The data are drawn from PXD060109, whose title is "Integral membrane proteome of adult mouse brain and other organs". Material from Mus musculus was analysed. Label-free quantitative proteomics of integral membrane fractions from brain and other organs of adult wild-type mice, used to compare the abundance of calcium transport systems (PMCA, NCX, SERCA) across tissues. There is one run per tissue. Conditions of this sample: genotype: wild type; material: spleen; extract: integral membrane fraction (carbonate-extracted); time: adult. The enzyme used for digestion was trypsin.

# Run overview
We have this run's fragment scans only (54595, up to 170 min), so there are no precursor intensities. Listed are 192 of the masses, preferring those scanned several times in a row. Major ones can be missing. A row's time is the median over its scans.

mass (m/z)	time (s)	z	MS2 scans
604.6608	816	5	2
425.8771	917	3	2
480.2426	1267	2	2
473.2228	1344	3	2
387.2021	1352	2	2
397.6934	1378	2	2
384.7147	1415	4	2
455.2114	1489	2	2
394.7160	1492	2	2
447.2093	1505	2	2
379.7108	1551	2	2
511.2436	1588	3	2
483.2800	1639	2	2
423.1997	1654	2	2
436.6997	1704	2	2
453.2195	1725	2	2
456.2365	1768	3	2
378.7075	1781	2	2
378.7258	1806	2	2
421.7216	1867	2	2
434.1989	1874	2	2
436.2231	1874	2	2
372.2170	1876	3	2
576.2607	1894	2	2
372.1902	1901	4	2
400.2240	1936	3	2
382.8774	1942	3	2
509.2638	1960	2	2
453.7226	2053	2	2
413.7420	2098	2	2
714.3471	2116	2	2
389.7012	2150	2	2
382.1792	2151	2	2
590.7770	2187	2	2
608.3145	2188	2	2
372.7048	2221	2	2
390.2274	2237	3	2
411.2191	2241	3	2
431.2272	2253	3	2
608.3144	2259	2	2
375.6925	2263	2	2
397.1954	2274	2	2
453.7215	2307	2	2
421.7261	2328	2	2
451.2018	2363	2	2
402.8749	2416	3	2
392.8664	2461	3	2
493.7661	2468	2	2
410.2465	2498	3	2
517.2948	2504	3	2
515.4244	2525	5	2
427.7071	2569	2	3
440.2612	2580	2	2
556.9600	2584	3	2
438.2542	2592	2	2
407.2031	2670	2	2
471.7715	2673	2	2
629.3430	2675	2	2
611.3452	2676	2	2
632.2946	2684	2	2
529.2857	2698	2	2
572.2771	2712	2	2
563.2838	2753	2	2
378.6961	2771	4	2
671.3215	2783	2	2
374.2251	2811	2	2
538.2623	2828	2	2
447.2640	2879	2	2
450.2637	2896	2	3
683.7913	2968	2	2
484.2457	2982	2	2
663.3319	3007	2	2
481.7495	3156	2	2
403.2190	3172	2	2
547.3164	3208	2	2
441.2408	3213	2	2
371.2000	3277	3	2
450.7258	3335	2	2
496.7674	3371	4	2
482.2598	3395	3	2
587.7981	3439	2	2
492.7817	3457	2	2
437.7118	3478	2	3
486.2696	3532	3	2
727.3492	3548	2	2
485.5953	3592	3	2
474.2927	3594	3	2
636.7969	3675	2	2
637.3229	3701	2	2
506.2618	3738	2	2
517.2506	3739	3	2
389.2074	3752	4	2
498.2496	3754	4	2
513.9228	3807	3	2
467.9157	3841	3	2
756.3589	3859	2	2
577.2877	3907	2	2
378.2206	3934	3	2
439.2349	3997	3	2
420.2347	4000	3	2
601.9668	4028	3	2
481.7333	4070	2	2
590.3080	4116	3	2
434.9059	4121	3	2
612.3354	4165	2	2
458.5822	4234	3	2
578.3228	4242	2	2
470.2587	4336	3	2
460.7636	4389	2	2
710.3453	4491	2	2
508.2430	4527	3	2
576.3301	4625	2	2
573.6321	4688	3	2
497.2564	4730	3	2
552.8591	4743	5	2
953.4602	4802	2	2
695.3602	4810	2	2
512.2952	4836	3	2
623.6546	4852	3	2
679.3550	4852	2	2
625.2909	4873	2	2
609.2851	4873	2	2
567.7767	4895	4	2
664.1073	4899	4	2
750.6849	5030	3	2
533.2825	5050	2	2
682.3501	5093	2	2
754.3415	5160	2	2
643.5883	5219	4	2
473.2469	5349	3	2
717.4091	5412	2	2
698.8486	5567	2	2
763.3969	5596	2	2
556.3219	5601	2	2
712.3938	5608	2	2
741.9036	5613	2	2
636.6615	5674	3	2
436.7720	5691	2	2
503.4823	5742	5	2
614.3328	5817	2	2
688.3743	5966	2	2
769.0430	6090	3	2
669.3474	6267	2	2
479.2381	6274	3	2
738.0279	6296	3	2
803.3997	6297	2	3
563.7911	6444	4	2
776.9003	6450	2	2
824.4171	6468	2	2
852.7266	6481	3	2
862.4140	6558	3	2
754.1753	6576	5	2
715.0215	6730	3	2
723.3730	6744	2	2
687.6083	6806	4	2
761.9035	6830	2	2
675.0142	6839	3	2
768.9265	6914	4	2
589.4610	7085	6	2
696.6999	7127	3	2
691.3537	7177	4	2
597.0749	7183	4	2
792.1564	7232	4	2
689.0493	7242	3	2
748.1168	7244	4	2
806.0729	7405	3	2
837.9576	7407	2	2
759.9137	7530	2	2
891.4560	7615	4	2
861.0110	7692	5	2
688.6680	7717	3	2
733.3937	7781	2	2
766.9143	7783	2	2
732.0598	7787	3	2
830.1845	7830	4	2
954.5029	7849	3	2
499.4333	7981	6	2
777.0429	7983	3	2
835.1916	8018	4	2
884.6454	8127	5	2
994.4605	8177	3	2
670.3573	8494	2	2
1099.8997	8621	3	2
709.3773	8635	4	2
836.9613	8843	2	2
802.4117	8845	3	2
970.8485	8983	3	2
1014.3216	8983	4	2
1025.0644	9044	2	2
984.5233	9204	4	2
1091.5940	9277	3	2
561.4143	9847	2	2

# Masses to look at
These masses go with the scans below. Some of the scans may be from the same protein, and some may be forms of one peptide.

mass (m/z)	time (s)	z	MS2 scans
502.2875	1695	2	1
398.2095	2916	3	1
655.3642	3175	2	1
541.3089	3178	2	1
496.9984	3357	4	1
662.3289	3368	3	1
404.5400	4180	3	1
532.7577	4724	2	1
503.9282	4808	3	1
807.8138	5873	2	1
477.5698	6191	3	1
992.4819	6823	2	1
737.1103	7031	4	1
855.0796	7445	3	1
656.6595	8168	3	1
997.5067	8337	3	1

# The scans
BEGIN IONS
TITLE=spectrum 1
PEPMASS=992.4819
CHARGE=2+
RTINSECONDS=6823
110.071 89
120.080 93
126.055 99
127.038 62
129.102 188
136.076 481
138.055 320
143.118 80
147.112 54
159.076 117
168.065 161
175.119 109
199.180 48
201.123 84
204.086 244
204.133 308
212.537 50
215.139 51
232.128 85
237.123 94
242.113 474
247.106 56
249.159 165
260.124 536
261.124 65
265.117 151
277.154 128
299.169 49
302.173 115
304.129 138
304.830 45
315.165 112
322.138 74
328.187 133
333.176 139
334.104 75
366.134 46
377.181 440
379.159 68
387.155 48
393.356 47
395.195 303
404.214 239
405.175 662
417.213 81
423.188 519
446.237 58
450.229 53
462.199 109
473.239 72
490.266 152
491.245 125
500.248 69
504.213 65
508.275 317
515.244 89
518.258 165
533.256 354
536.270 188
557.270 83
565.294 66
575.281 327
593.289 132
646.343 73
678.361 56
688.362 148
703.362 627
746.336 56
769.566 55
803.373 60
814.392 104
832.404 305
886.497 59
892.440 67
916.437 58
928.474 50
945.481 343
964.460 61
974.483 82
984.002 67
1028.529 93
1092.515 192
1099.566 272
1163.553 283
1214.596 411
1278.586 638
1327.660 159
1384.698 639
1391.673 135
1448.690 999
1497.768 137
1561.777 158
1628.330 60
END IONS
Proposed peptides:
1) TGTYIGIDAM(ox)LEGLEAEGK [99%]
Protein: Receptor-type tyrosine-protein phosphatase C (Ptprc, P06800)
Fragment annotation:
y1-18 129.102
imm. Y 136.076
y1 147.112
b2 159.076
y2 204.133
a3 232.128
internal TY-28 237.123
b3-18 242.113
internal TY-18 247.106
internal YI-28 249.159
b3 260.124
internal M(ox)L 261.124
internal TY 265.117
internal YI 277.154
internal GTY-18 304.129
y3-18 315.165
internal GTY 322.138
y3 333.176
internal DAM(ox) 334.104
a4 395.195
y4 404.214
b4-18 405.175
b4 423.188
a5 508.275
y5-18 515.244
b5-18 518.258
y5 533.256
b5 536.270
a6 565.294
b6-18 575.281
b6 593.289
y6 646.343
b7-18 688.362
y7 703.362
y8-18 814.392
y8 832.404
b9 892.440
y9 945.481
y10-64 1028.529
y10 1092.515
y11-64 1099.566
y11 1163.553
y12-64 1214.596
y12 1278.586
y14-64 1384.698
y13 1391.673
y14 1448.690
y15-64 1497.768
y15 1561.777

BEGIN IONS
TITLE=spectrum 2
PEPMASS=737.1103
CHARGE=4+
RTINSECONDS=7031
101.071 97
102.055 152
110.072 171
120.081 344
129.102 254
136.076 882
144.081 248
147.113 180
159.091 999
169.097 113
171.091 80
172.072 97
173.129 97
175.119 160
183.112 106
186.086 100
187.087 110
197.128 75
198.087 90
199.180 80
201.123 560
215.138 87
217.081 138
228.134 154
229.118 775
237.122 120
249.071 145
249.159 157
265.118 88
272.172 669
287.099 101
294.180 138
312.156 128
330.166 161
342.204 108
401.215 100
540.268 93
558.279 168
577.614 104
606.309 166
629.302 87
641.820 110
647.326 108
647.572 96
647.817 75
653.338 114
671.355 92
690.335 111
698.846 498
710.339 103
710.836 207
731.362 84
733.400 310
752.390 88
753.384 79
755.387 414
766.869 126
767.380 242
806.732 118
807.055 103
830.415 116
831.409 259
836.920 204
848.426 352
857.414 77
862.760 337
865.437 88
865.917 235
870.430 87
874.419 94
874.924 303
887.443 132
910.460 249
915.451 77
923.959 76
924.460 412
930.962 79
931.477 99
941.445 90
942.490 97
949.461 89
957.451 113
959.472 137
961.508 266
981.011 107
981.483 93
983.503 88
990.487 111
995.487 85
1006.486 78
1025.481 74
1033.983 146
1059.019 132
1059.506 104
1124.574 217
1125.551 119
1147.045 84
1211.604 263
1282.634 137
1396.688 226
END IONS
Proposed peptides:
1) VELSEINGDAGSTYINASYIDGFKEPR [99%]
Protein: Receptor-type tyrosine-protein phosphatase C (Ptprc, P06800)
Fragment annotation:
imm. E 102.055
imm. F 120.081
imm. Y 136.076
internal NG 172.072
y1 175.119
internal NA 186.086
a2 201.123
internal SE 217.081
internal IN 228.134
b2 229.118
internal TY-28 237.122
internal TY 265.118
y2 272.172
internal NGD 287.099
internal ELS-18 312.156
internal ELS 330.166
b3 342.204
y3 401.215
b5-18 540.268
b5 558.279
y10^2 606.309
y11^2 641.820
b6 671.355
y12-17^2 690.335
y12^2 698.846
y6 733.400
y13^2 755.387
y7-18 830.415
y14^2 836.920
y7 848.426
y15^2 887.443
y16^2 930.962
y26^3 949.461
b9 957.451
y17^2 959.472
y8 961.508
y9 1124.574
y10 1211.604
y11 1282.634
y12 1396.688

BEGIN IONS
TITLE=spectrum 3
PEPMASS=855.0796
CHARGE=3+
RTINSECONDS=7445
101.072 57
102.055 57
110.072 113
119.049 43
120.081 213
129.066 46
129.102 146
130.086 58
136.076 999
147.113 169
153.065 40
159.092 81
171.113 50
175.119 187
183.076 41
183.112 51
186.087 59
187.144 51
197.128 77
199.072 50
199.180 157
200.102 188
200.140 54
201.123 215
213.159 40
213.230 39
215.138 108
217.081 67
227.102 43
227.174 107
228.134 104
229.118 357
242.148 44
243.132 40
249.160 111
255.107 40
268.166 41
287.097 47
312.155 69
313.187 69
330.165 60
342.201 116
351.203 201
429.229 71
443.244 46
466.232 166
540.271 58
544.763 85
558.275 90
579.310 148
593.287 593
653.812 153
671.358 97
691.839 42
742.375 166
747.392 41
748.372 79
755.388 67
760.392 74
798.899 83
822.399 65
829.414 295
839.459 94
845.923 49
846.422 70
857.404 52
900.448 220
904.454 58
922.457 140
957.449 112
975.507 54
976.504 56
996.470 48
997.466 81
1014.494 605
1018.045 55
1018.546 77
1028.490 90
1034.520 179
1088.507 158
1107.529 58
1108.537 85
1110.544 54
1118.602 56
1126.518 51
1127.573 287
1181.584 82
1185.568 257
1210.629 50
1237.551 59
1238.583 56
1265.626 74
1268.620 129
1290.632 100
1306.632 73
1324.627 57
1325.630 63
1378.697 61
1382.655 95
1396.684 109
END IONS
Relative to scan 2, the neutral mass is about 382.20 Da lighter. Recurring here: scan 2's b2, b3, b5, b6 and b9. Shifted by that mass: scan 2's y6 to 351.203 (y3 here), y7 to 466.232 (y4 here), y8 to 579.310 (y5 here), y9 to 742.375 (y6 here), y10 to 829.414 (y7 here).
Proposed peptides:
1) VELSEINGDAGSTYINASYIDGFK [99%]
Protein: Receptor-type tyrosine-protein phosphatase C (Ptprc, P06800)
Fragment annotation:
internal AG-28 101.072
imm. E 102.055
imm. F 120.081
internal AG 129.066
y1-18 129.102
y1-17 130.086
imm. Y 136.076
y1 147.113
internal NA 186.087
internal SE-18 199.072
internal IN-28 200.140
a2 201.123
internal EL-28 215.138
internal SE 217.081
internal IN 228.134
b2 229.118
internal EL 243.132
internal NGD 287.097
internal ELS-18 312.155
internal ELS 330.165
b3 342.201
y3 351.203
b4 429.229
y4 466.232
b5-18 540.271
b5 558.275
y5 579.310
b6 671.358
y6 742.375
y7 829.414
y8 900.448
b9 957.449
y9-18 996.470
y9-17 997.466
y9 1014.494
b10 1028.490
y10-17 1110.544
y10 1127.573
y11 1290.632

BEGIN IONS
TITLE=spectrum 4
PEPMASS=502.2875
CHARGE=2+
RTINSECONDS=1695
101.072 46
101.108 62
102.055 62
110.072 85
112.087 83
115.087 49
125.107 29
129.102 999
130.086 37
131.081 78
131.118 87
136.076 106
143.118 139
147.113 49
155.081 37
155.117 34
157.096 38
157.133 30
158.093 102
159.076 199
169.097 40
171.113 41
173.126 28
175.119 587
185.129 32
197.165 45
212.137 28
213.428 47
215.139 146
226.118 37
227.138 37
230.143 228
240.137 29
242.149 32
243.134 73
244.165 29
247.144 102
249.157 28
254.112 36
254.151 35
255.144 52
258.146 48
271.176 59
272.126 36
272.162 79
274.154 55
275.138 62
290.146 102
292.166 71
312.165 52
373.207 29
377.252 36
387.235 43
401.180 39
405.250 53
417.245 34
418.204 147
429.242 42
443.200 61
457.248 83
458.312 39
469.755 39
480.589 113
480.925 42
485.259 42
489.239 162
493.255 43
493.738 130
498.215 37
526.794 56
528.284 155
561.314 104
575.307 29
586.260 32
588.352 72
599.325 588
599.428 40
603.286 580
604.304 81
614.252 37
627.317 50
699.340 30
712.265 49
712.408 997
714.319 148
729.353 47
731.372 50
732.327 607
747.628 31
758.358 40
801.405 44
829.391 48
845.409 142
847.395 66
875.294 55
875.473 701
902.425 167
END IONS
Proposed peptides:
1) KYIAAQGPR [99%]
Protein: Receptor-type tyrosine-protein phosphatase C (Ptprc, P06800)
Fragment annotation:
imm. Q 101.072
a1 101.108
imm. R-17 112.087
imm. Y 136.076
y1-17 158.093
y1 175.119
y2-17 255.144
b2-18 274.154
b2-17 275.138
b2 292.166
y3-17 312.165
a3 377.252
b3-18 387.235
b3 405.250
y4 457.248
y5 528.284
y6 599.325
y7 712.408
y8 875.473
Looks chimeric with: TGLENAQDR, charge 2, m/z 502.24; its peaks: b2 159.076, b3 272.162, y2 290.146, y3 418.204, y4 489.239, y5 603.286, y6 732.327, y7 845.409, y8 902.425

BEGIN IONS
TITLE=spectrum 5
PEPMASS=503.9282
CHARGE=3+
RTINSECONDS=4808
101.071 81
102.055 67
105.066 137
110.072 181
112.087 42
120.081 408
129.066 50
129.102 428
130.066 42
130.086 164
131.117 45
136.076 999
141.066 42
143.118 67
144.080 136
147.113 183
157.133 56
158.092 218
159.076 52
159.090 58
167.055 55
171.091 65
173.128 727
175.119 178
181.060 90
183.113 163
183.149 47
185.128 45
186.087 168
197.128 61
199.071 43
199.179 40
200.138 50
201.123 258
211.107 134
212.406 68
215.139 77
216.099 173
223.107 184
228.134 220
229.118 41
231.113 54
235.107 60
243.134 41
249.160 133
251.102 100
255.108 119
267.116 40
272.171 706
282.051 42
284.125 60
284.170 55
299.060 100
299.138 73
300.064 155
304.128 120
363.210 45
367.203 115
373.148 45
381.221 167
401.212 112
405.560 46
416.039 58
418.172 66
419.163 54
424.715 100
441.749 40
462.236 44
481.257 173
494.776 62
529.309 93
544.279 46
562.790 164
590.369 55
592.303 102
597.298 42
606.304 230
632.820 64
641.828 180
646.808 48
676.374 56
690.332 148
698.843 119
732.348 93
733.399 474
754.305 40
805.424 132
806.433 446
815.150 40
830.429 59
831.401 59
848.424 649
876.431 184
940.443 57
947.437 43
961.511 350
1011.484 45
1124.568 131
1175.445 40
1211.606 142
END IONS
Relative to scan 2, this peptide measures about 1435.65 Da lighter. The peaks in common include scan 2's y6, y7, y8, y9, y10, y10^2, y11^2 and y12^2.
Proposed peptides:
1) INASYIDGFKEPR [99%]
Protein: Receptor-type tyrosine-protein phosphatase C (Ptprc, P06800)
Fragment annotation:
imm. E 102.055
imm. R-17 112.087
imm. F 120.081
imm. Y 136.076
internal AS-18 141.066
y1-17 158.092
internal AS 159.076
y1 175.119
internal NA 186.087
a2 200.138
internal ID-28 201.123
b2-17 211.107
internal SY-28 223.107
b2 228.134
internal ID 229.118
internal SY 251.102
y2 272.171
y6^2 367.203
y3 401.212
y7^2 424.715
internal GFKE 462.236
y8^2 481.257
y4 529.309
y9^2 562.790
y10-18^2 597.298
y10^2 606.304
y11-18^2 632.820
y11^2 641.828
y5 676.374
y12-17^2 690.332
y12^2 698.843
y6 733.399
y7-17 831.401
y7 848.424
y8 961.511
y9 1124.568
y10 1211.606

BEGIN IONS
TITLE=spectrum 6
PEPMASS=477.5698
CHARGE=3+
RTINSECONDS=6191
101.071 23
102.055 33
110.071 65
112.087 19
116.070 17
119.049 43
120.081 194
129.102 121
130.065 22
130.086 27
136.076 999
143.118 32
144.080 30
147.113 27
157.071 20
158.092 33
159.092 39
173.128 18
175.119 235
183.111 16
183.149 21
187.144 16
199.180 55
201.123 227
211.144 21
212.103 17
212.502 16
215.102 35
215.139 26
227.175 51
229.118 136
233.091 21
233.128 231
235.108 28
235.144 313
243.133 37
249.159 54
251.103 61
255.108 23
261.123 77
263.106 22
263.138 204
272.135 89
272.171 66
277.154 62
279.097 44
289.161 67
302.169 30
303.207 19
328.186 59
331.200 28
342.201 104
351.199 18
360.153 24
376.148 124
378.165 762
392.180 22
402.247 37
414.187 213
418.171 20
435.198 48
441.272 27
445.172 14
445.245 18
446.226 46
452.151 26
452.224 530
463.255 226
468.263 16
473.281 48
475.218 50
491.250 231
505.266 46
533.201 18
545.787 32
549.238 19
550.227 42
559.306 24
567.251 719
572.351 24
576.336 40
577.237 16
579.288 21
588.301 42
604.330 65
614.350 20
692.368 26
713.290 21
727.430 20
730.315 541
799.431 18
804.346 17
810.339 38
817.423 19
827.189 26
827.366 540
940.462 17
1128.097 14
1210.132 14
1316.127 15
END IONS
Proposed peptides:
1) YVDILPYDYNR [99%]
Protein: Receptor-type tyrosine-protein phosphatase C (Ptprc, P06800)
Fragment annotation:
imm. R-17 112.087
imm. Y 136.076
y1-17 158.092
y1 175.119
internal LP-28 183.149
internal IL-28 199.180
internal DI-28 201.123
internal LP 211.144
internal VD 215.102
internal IL 227.175
internal DI 229.118
internal PY-28 233.128
a2 235.144
internal YD-28 251.103
internal PY 261.123
b2 263.138
y2-17 272.135
internal YD 279.097
y2 289.161
internal VDI 328.186
internal DIL 342.201
b3-18 360.153
internal PYD 376.148
b3 378.165
y6^2 414.187
y3-17 435.198
internal VDIL 441.272
y3 452.224
a4 463.255
b4 491.250
y4-18 549.238
y4-17 550.227
y4 567.251
a5 576.336
b5 604.330
y5-17 713.290
y5 730.315
y6-17 810.339
y6 827.366

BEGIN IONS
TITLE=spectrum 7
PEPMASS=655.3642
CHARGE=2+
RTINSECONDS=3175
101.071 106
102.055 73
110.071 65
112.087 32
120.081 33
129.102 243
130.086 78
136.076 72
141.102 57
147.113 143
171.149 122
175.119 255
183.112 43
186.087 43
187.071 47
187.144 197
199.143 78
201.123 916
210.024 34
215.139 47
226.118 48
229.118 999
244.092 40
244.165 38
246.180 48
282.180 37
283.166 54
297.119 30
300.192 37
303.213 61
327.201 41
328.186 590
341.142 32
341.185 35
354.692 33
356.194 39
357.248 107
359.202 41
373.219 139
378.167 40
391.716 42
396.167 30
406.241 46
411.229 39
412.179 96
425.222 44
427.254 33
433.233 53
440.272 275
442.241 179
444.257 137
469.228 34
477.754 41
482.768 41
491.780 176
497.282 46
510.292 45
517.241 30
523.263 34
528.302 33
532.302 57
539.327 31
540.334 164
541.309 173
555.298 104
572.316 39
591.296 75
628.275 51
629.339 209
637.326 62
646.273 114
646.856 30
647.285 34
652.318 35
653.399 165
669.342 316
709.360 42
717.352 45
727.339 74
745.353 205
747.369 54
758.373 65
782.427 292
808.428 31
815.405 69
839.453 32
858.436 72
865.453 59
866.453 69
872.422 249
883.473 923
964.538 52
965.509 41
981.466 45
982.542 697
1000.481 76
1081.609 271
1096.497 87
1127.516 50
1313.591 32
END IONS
Proposed peptides:
1) DIVVTINDHKR [99%]
Protein: Receptor-type tyrosine-protein phosphatase C (Ptprc, P06800)
Fragment annotation:
imm. H 110.071
imm. R-17 112.087
internal VV-28 171.149
y1 175.119
internal TI-28 187.144
internal VV 199.143
a2 201.123
internal TI 215.139
b2 229.118
a3 300.192
y2 303.213
b3 328.186
y6^2 391.716
b4 427.254
y7-18^2 433.233
y3 440.272
y7^2 442.241
y8-18^2 482.768
y8^2 491.780
b5-18 510.292
b5 528.302
y9-18^2 532.302
y9^2 541.309
y4 555.298
p-17^2 646.856
y5-17 652.318
y5 669.342
y6 782.427
y7-17 866.453
y7 883.473
y8-18 964.538
y8-17 965.509
y8 982.542
y9 1081.609
Looks chimeric with: RKPDQTLDEDDPGAAPLK, charge 3, m/z 656.00; its peaks: y1 147.113, y3 357.248, b4 497.282, y7 653.399, y11 1127.516, b11 1313.591

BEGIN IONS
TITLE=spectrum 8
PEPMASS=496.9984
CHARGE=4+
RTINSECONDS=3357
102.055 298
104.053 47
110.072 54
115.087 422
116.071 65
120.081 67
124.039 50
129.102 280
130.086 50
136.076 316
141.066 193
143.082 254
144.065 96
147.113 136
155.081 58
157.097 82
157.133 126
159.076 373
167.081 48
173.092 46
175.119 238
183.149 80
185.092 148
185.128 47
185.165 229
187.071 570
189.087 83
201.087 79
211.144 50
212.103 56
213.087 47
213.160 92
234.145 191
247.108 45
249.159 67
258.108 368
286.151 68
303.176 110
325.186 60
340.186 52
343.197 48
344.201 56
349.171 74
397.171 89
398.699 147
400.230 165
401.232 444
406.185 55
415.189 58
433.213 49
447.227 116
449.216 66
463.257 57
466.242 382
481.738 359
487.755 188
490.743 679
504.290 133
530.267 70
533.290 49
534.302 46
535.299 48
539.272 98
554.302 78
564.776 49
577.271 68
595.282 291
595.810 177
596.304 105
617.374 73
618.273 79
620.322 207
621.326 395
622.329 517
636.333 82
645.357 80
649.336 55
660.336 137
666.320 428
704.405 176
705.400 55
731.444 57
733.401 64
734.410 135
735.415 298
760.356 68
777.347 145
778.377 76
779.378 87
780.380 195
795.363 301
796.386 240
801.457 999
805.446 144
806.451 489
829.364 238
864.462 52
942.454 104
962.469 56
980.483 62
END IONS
Proposed peptides:
1) KRDPPSDPSPLEAEYQR [99%]
Protein: Receptor-type tyrosine-protein phosphatase C (Ptprc, P06800)
Fragment annotation:
imm. E 102.055
imm. Y 136.076
y1 175.119
y2-17 286.151
y2 303.176
internal PLE 340.186
internal DPPS 397.171
b7^2 398.699
b3 400.230
b8^2 447.227
y3-17 449.216
y3 466.242
b9-18^2 481.738
b9^2 490.743
b10-18^2 530.267
b10^2 539.272
y4-18 577.271
y4 595.282
b11^2 595.810
b12^2 660.336
y5 666.320
y6-18 777.347
b7-18 778.377
b7-17 779.378
y6 795.363
b7 796.386
b9-18 962.469
b9 980.483
Looks chimeric with: GEALSALDSK, charge 2, m/z 495.76; its peaks: y1 147.113, b2 187.071, y2 234.145, b3 258.108, y3 349.171, y5 533.290, y6 620.322

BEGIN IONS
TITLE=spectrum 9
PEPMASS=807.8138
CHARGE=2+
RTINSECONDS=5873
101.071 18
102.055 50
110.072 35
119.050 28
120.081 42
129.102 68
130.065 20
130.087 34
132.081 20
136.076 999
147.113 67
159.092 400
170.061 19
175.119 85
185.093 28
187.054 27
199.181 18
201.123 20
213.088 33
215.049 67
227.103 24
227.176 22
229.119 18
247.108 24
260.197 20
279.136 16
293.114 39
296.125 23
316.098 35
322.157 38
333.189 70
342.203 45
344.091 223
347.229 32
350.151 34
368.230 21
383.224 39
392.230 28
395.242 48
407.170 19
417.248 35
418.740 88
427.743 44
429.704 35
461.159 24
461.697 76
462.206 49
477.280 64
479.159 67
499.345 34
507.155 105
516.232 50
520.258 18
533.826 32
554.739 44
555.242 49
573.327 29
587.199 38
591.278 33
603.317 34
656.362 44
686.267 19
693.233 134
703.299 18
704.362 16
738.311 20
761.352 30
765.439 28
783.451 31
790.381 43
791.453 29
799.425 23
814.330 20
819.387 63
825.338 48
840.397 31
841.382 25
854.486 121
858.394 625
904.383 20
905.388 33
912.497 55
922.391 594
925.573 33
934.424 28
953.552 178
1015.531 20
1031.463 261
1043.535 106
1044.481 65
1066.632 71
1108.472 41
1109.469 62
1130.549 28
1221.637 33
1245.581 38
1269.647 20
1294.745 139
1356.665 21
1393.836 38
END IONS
Proposed peptides:
1) C(pyrocam)AEYWPSM(ox)EEGTR [75%]
Protein: Receptor-type tyrosine-protein phosphatase C (Ptprc, P06800), if the peptide is right
Fragment annotation:
imm. E 102.055
imm. Y 136.076
imm. W 159.092
y1 175.119
internal PS 185.093
a2 187.054
b2 215.049
internal EY 293.114
a3 316.098
internal YW-28 322.157
y3 333.189
b3 344.091
internal YW 350.151
y8-64^2 429.704
y8^2 461.697
a4 479.159
b4 507.155
y9^2 554.739
y9^2 iso1 555.242
y5 591.278
b5 693.233
y6 738.311
y7 825.338
y8-64 858.394
y8-18 904.383
y8 922.391
y9-64 1044.481
y9 1108.472

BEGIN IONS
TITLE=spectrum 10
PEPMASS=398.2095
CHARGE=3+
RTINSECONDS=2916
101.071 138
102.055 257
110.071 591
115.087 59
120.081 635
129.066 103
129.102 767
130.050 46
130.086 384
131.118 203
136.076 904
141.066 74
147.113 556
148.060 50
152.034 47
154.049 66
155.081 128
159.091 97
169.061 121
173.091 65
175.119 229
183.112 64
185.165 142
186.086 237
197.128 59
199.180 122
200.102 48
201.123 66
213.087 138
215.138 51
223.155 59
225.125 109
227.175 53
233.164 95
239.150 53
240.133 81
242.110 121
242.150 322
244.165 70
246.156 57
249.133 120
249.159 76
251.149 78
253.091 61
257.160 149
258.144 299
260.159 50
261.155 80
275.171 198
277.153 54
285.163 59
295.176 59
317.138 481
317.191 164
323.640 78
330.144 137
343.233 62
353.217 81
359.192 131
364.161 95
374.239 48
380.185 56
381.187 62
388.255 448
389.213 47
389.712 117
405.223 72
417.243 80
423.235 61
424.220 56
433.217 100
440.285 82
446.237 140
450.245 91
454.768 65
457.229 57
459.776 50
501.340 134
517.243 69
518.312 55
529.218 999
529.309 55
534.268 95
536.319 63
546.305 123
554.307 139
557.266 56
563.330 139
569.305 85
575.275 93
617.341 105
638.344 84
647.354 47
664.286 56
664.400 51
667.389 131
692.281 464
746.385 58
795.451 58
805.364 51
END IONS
Proposed peptides:
1) RC(cam)PDYIIQK [99%]
Protein: Receptor-type tyrosine-protein phosphatase C (Ptprc, P06800)
Fragment annotation:
imm. Q 101.071
y1-18 129.102
y1-17 130.086
imm. Y 136.076
y1 147.113
y2-18 257.160
y2-17 258.144
y2 275.171
b2 317.138
y3 388.255
y4 501.340
b4 529.218
a5 664.286
y5 664.400
b5 692.281
b6 805.364

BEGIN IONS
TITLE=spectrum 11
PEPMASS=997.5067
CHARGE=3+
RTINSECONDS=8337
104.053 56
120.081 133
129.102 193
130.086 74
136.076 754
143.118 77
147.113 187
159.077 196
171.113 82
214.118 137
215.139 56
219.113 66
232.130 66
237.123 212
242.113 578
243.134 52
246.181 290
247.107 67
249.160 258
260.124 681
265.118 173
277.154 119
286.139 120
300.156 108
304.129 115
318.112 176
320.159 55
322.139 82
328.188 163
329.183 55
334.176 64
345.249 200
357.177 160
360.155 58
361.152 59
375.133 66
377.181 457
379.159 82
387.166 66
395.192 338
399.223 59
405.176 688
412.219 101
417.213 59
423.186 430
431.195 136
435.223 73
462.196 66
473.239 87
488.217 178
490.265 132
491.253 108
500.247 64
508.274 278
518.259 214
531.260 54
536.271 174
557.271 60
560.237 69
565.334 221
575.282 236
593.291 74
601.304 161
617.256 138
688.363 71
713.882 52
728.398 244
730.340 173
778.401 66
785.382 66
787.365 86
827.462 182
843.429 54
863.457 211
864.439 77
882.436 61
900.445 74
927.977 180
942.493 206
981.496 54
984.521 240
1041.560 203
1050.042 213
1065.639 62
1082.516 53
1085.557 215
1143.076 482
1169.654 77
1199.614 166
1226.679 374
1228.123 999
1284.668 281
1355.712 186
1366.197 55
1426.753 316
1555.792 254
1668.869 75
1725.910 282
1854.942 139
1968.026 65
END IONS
Relative to scan 1, the neutral mass is about 1006.55 Da heavier. Recurring here: that scan's b2, b3, b4, b5, b6 and y1.
Proposed peptides:
1) TGTYIGIDAMLEGLEAEGKVDVYGYVVK [99%]
Protein: Receptor-type tyrosine-protein phosphatase C (Ptprc, P06800)
Fragment annotation:
imm. M 104.053
y1-18 129.102
y1-17 130.086
imm. Y 136.076
internal IG-28 143.118
y1 147.113
b2 159.077
internal IG 171.113
internal LE-28 215.139
a3 232.130
internal TY-28 237.123
b3-18 242.113
internal LE 243.134
y2 246.181
internal TY-18 247.107
internal YI-28 249.160
b3 260.124
internal TY 265.118
internal YI 277.154
internal GID 286.139
internal IDA 300.156
internal GTY-18 304.129
internal DAM 318.112
internal VYG 320.159
internal GTY 322.139
internal YIG 334.176
y3 345.249
internal GIDA 357.177
a4 395.192
internal IGID 399.223
b4-18 405.176
b4 423.186
internal IDAM 431.195
internal GTYI 435.223
a5 508.274
b5-18 518.259
b5 536.271
y5 565.334
b6-18 575.282
b6 593.291
b7-18 688.363
y13^2 713.882
y6 728.398
y14^2 778.401
y7 827.462
y16^2 863.457
y17^2 927.977
y8 942.493
y18^2 984.521
y9 1041.560
y19^2 1050.042
b21^2 1082.516
y20^2 1085.557
y21^2 1143.076
y10 1169.654
y22^2 1199.614
y11 1226.679
y23^2 1228.123
y24^2 1284.668
y12 1355.712
y25^2 1366.197
y13 1426.753
y14 1555.792
y15 1668.869
y16 1725.910
y17 1854.942
y18 1968.026

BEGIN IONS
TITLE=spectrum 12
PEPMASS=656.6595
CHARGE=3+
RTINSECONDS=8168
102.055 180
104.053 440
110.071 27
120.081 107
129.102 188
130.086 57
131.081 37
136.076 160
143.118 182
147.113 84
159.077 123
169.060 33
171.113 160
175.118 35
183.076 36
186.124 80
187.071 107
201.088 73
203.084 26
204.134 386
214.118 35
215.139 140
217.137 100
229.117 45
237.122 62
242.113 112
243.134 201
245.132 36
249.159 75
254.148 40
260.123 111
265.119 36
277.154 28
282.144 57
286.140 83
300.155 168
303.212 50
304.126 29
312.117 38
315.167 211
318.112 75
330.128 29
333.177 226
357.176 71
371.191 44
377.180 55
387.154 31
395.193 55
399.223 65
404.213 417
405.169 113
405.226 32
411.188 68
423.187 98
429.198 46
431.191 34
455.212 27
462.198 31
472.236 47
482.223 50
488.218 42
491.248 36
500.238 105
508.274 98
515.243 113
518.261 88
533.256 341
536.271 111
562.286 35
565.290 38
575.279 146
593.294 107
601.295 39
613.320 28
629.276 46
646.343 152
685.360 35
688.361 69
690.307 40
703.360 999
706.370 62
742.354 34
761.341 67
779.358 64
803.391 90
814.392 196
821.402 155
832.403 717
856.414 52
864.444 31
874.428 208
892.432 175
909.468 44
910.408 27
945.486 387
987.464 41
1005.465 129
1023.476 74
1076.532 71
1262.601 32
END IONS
Relative to scan 1, this peptide measures about 15.99 Da lighter. Recurring here: that scan's y2, y3, y4, y5, y6, y7, y8 and y9. Shifted by that mass: that scan's y10 to 1076.532, y12 to 1262.601.
Proposed peptides:
1) TGTYIGIDAMLEGLEAEGK [99%]
Protein: Receptor-type tyrosine-protein phosphatase C (Ptprc, P06800)
Fragment annotation:
imm. E 102.055
imm. M 104.053
y1-18 129.102
y1-17 130.086
a2 131.081
imm. Y 136.076
internal IG-28 143.118
y1 147.113
b2 159.077
internal IG 171.113
internal EA-18 183.076
y2-18 186.124
internal DA 187.071
internal EA 201.088
internal AM 203.084
y2 204.134
internal LE-28 215.139
internal ML-28 217.137
internal ID 229.117
internal TY-28 237.122
b3-18 242.113
internal LE 243.134
internal ML 245.132
internal YI-28 249.159
b3 260.123
internal TY 265.119
internal YI 277.154
internal GID 286.140
internal IDA 300.155
internal EAE-18 312.117
y3-18 315.167
internal DAM 318.112
internal EAE 330.128
y3 333.177
internal GIDA 357.176
internal GLEA 371.191
a4 395.193
internal IGID 399.223
y4 404.213
b4 423.187
internal EGLE 429.198
a5 508.274
y5-18 515.243
b5-18 518.261
y5 533.256
b5 536.271
b6-18 575.279
b6 593.294
y6 646.343
b7-18 688.361
y7 703.360
b7 706.370
b8-18 803.391
y8-18 814.392
b8 821.402
y8 832.403
a9 864.444
b9-18 874.428
b9 892.432
y9 945.486
b10-18 1005.465
b10 1023.476
y10 1076.532
y12 1262.601

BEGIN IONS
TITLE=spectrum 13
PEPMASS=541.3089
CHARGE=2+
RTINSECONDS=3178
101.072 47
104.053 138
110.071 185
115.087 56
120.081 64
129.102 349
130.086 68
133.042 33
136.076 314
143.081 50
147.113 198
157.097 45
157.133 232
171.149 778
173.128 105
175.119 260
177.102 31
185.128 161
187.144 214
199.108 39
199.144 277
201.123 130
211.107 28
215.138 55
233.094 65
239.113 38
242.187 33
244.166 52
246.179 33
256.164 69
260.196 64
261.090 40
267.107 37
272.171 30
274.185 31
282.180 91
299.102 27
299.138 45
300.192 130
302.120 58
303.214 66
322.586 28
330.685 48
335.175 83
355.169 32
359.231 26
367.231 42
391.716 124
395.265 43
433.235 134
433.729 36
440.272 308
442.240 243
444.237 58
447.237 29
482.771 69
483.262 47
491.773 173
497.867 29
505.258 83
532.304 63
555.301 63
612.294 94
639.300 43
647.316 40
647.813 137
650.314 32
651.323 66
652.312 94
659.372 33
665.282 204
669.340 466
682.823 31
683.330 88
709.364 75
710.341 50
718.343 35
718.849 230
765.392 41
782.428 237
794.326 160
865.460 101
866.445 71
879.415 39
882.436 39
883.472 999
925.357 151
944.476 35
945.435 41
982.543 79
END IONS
Against scan 7, the neutral mass is about 228.11 Da lighter. Shared peaks include scan 7's y4, y5, y6, y6^2, y7, y7^2, y8 and y8^2. Shifted by that mass: that scan's b4 to 199.144 (b2 here), b5 to 300.192 (b3 here).
Proposed peptides:
1) VVTINDHKR [99%]
Protein: Receptor-type tyrosine-protein phosphatase C (Ptprc, P06800)
Fragment annotation:
imm. H 110.071
a2 171.149
internal VT-28 173.128
y1 175.119
internal TI-28 187.144
b2 199.144
internal VT 201.123
internal TI 215.138
b3-18 282.180
b3 300.192
y2 303.214
y5^2 335.175
y6^2 391.716
b4-18 395.265
y7-18^2 433.235
y7-17^2 433.729
y3 440.272
y7^2 442.240
y8-18^2 482.771
y8-17^2 483.262
y8^2 491.773
p-18^2 532.304
y4 555.301
y5-17 652.312
y5 669.340
y6-17 765.392
y6 782.428
y7-18 865.460
y7-17 866.445
y7 883.472
y8 982.543

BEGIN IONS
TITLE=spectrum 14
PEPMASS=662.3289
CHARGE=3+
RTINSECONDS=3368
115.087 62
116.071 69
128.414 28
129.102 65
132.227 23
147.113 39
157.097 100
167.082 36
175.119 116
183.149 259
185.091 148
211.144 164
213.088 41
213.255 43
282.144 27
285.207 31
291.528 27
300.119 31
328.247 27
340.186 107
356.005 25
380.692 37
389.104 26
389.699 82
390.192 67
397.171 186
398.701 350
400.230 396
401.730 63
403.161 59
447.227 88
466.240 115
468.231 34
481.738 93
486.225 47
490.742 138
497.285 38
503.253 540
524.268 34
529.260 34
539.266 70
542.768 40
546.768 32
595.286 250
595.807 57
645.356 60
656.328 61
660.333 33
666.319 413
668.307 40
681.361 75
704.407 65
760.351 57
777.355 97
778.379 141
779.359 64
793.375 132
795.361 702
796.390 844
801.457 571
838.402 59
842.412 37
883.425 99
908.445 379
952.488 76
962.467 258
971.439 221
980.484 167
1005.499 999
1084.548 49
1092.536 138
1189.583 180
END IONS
The same neutral mass as scan 8, at another charge and at about the same time. The peaks in common include that scan's b10^2, b11^2, b12^2, y1, y3, y4, y5 and y6.
Proposed peptides:
1) KRDPPSDPSPLEAEYQR [99%]
Protein: Receptor-type tyrosine-protein phosphatase C (Ptprc, P06800)
Fragment annotation:
internal PS-28 157.097
internal PS-18 167.082
y1 175.119
internal PL-28 183.149
internal PS 185.091
internal PL 211.144
internal DP 213.088
internal PPS 282.144
b2 285.207
internal PSD 300.119
internal PLE 340.186
b7-18^2 389.699
b7-17^2 390.192
internal DPPS 397.171
b7^2 398.701
b3 400.230
b8^2 447.227
y3 466.240
b9-18^2 481.738
b9^2 490.742
b4 497.285
y8^2 503.253
internal PSPLE 524.268
b10^2 539.266
y9^2 546.768
y4 595.286
b11^2 595.807
p-18^3 656.328
b12^2 660.333
y5 666.319
b6 681.361
y6-18 777.355
b7-18 778.379
b7-17 779.359
y14^2 793.375
y6 795.361
b7 796.390
y7 908.445
a9 952.488
b9-18 962.467
b9 980.484
y8 1005.499
y9 1092.536
y10 1189.583

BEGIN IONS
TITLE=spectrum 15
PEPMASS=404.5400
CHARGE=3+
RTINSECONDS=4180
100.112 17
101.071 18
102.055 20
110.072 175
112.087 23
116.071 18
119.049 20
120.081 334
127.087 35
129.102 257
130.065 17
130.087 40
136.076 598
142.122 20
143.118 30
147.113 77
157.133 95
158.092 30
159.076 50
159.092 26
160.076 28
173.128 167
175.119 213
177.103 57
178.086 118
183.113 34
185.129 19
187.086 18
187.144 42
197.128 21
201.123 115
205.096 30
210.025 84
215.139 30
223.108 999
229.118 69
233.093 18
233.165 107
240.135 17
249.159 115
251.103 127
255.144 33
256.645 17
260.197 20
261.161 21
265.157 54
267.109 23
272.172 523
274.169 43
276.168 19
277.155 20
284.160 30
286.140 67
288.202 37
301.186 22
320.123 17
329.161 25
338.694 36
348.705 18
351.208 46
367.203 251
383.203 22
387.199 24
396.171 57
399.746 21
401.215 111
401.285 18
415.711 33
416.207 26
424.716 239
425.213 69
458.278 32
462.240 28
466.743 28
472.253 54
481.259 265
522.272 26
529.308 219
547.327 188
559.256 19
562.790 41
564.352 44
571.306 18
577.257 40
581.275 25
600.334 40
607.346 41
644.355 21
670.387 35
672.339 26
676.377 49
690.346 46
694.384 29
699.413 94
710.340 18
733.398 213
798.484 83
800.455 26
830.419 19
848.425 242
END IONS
Against scan 5, the neutral mass is about 298.16 Da lighter. Shared peaks include scan 5's y4, y5, y6, y6^2, y7, y7^2, y8^2 and y9^2.
Proposed peptides:
1) SYIDGFKEPR [99%]
Protein: Receptor-type tyrosine-protein phosphatase C (Ptprc, P06800)
Fragment annotation:
imm. E 102.055
imm. R-17 112.087
imm. F 120.081
imm. Y 136.076
y1-17 158.092
y1 175.119
internal GF-28 177.103
internal ID-28 201.123
internal GF 205.096
a2 223.108
internal ID 229.118
b2-18 233.093
internal YI-28 249.159
b2 251.103
y2-17 255.144
y4-17^2 256.645
y4^2 265.157
y2 272.172
internal FK 276.168
internal YI 277.155
internal IDG 286.140
internal DGF 320.123
y5^2 338.694
y6^2 367.203
y3-18 383.203
y3 401.215
y7-18^2 415.711
y7-17^2 416.207
y7^2 424.716
y8-18^2 472.253
y8^2 481.259
y4 529.308
y9^2 562.790
y5 676.377
y6 733.398
y7-18 830.419
y7 848.425

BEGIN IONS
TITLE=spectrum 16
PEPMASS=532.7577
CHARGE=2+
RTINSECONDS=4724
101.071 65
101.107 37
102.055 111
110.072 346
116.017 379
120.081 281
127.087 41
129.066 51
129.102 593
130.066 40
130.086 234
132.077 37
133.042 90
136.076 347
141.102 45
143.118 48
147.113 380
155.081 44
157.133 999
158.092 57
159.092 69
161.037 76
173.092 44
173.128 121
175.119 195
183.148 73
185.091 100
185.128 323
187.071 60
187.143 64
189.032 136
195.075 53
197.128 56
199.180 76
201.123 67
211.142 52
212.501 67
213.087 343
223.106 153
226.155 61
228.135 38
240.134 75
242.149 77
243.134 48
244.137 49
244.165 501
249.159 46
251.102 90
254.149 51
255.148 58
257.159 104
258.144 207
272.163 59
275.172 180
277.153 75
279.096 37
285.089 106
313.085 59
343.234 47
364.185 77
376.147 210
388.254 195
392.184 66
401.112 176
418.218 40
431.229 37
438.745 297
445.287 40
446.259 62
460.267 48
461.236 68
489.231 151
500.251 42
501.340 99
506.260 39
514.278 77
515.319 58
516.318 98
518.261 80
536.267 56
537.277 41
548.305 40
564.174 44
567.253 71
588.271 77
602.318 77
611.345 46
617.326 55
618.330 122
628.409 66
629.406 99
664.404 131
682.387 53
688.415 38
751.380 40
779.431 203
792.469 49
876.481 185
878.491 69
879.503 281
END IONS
Relative to scan 10, the neutral mass is about 128.11 Da lighter. Shared peaks include that scan's y1, y2, y3, y4 and y5. Moved by the same mass: that scan's b2 to 189.032 (b1 here), b4 to 401.112 (b3 here), b5 to 564.174 (b4 here).
Proposed peptides:
1) (fo)-C(cam)PDYIIQK [90%]
Protein: Receptor-type tyrosine-protein phosphatase C (Ptprc, P06800)
Fragment annotation:
imm. Q 101.071
imm. K 101.107
y1-18 129.102
y1-17 130.086
imm. C(cam) 133.042
imm. Y 136.076
y1 147.113
a1 161.037
b1 189.032
y2-18 257.159
y2-17 258.144
y2 275.172
internal PDY 376.147
y3 388.254
internal DYI 392.184
b3 401.112
y7^2 438.745
internal PDYI 489.231
y4 501.340
b4 564.174
internal PDYII 602.318
y5 664.404
y6 779.431
y7 876.481

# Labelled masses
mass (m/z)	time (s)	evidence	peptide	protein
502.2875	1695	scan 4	KYIAAQGPR	Ptprc
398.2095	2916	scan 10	RC(cam)PDYIIQK	Ptprc
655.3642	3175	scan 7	DIVVTINDHKR	Ptprc
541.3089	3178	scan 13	VVTINDHKR	Ptprc
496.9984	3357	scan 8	KRDPPSDPSPLEAEYQR	Ptprc
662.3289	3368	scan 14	KRDPPSDPSPLEAEYQR	Ptprc
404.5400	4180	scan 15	SYIDGFKEPR	Ptprc
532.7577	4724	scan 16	(fo)-C(cam)PDYIIQK	Ptprc
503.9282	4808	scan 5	INASYIDGFKEPR	Ptprc
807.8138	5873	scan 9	C(pyrocam)AEYWPSM(ox)EEGTR (uncertain)	Ptprc, if the peptide is right
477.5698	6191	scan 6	YVDILPYDYNR	Ptprc
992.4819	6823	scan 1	TGTYIGIDAM(ox)LEGLEAEGK	Ptprc
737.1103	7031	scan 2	VELSEINGDAGSTYINASYIDGFKEPR	Ptprc
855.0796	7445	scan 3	VELSEINGDAGSTYINASYIDGFK	Ptprc
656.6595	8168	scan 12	TGTYIGIDAMLEGLEAEGK	Ptprc
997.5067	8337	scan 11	TGTYIGIDAMLEGLEAEGKVDVYGYVVK	Ptprc

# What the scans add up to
- Scans 1, 2, 3, 4, 5, 6, 7, 8, 10, 11, 12, 13, 14, 15 and 16: 13 peptides of Receptor-type tyrosine-protein phosphatase C (Ptprc, P06800). These scans cover residues 672-718, 767-785, 849-876 and 923-939 of its 1293 residues. Scan 9 may belong here too.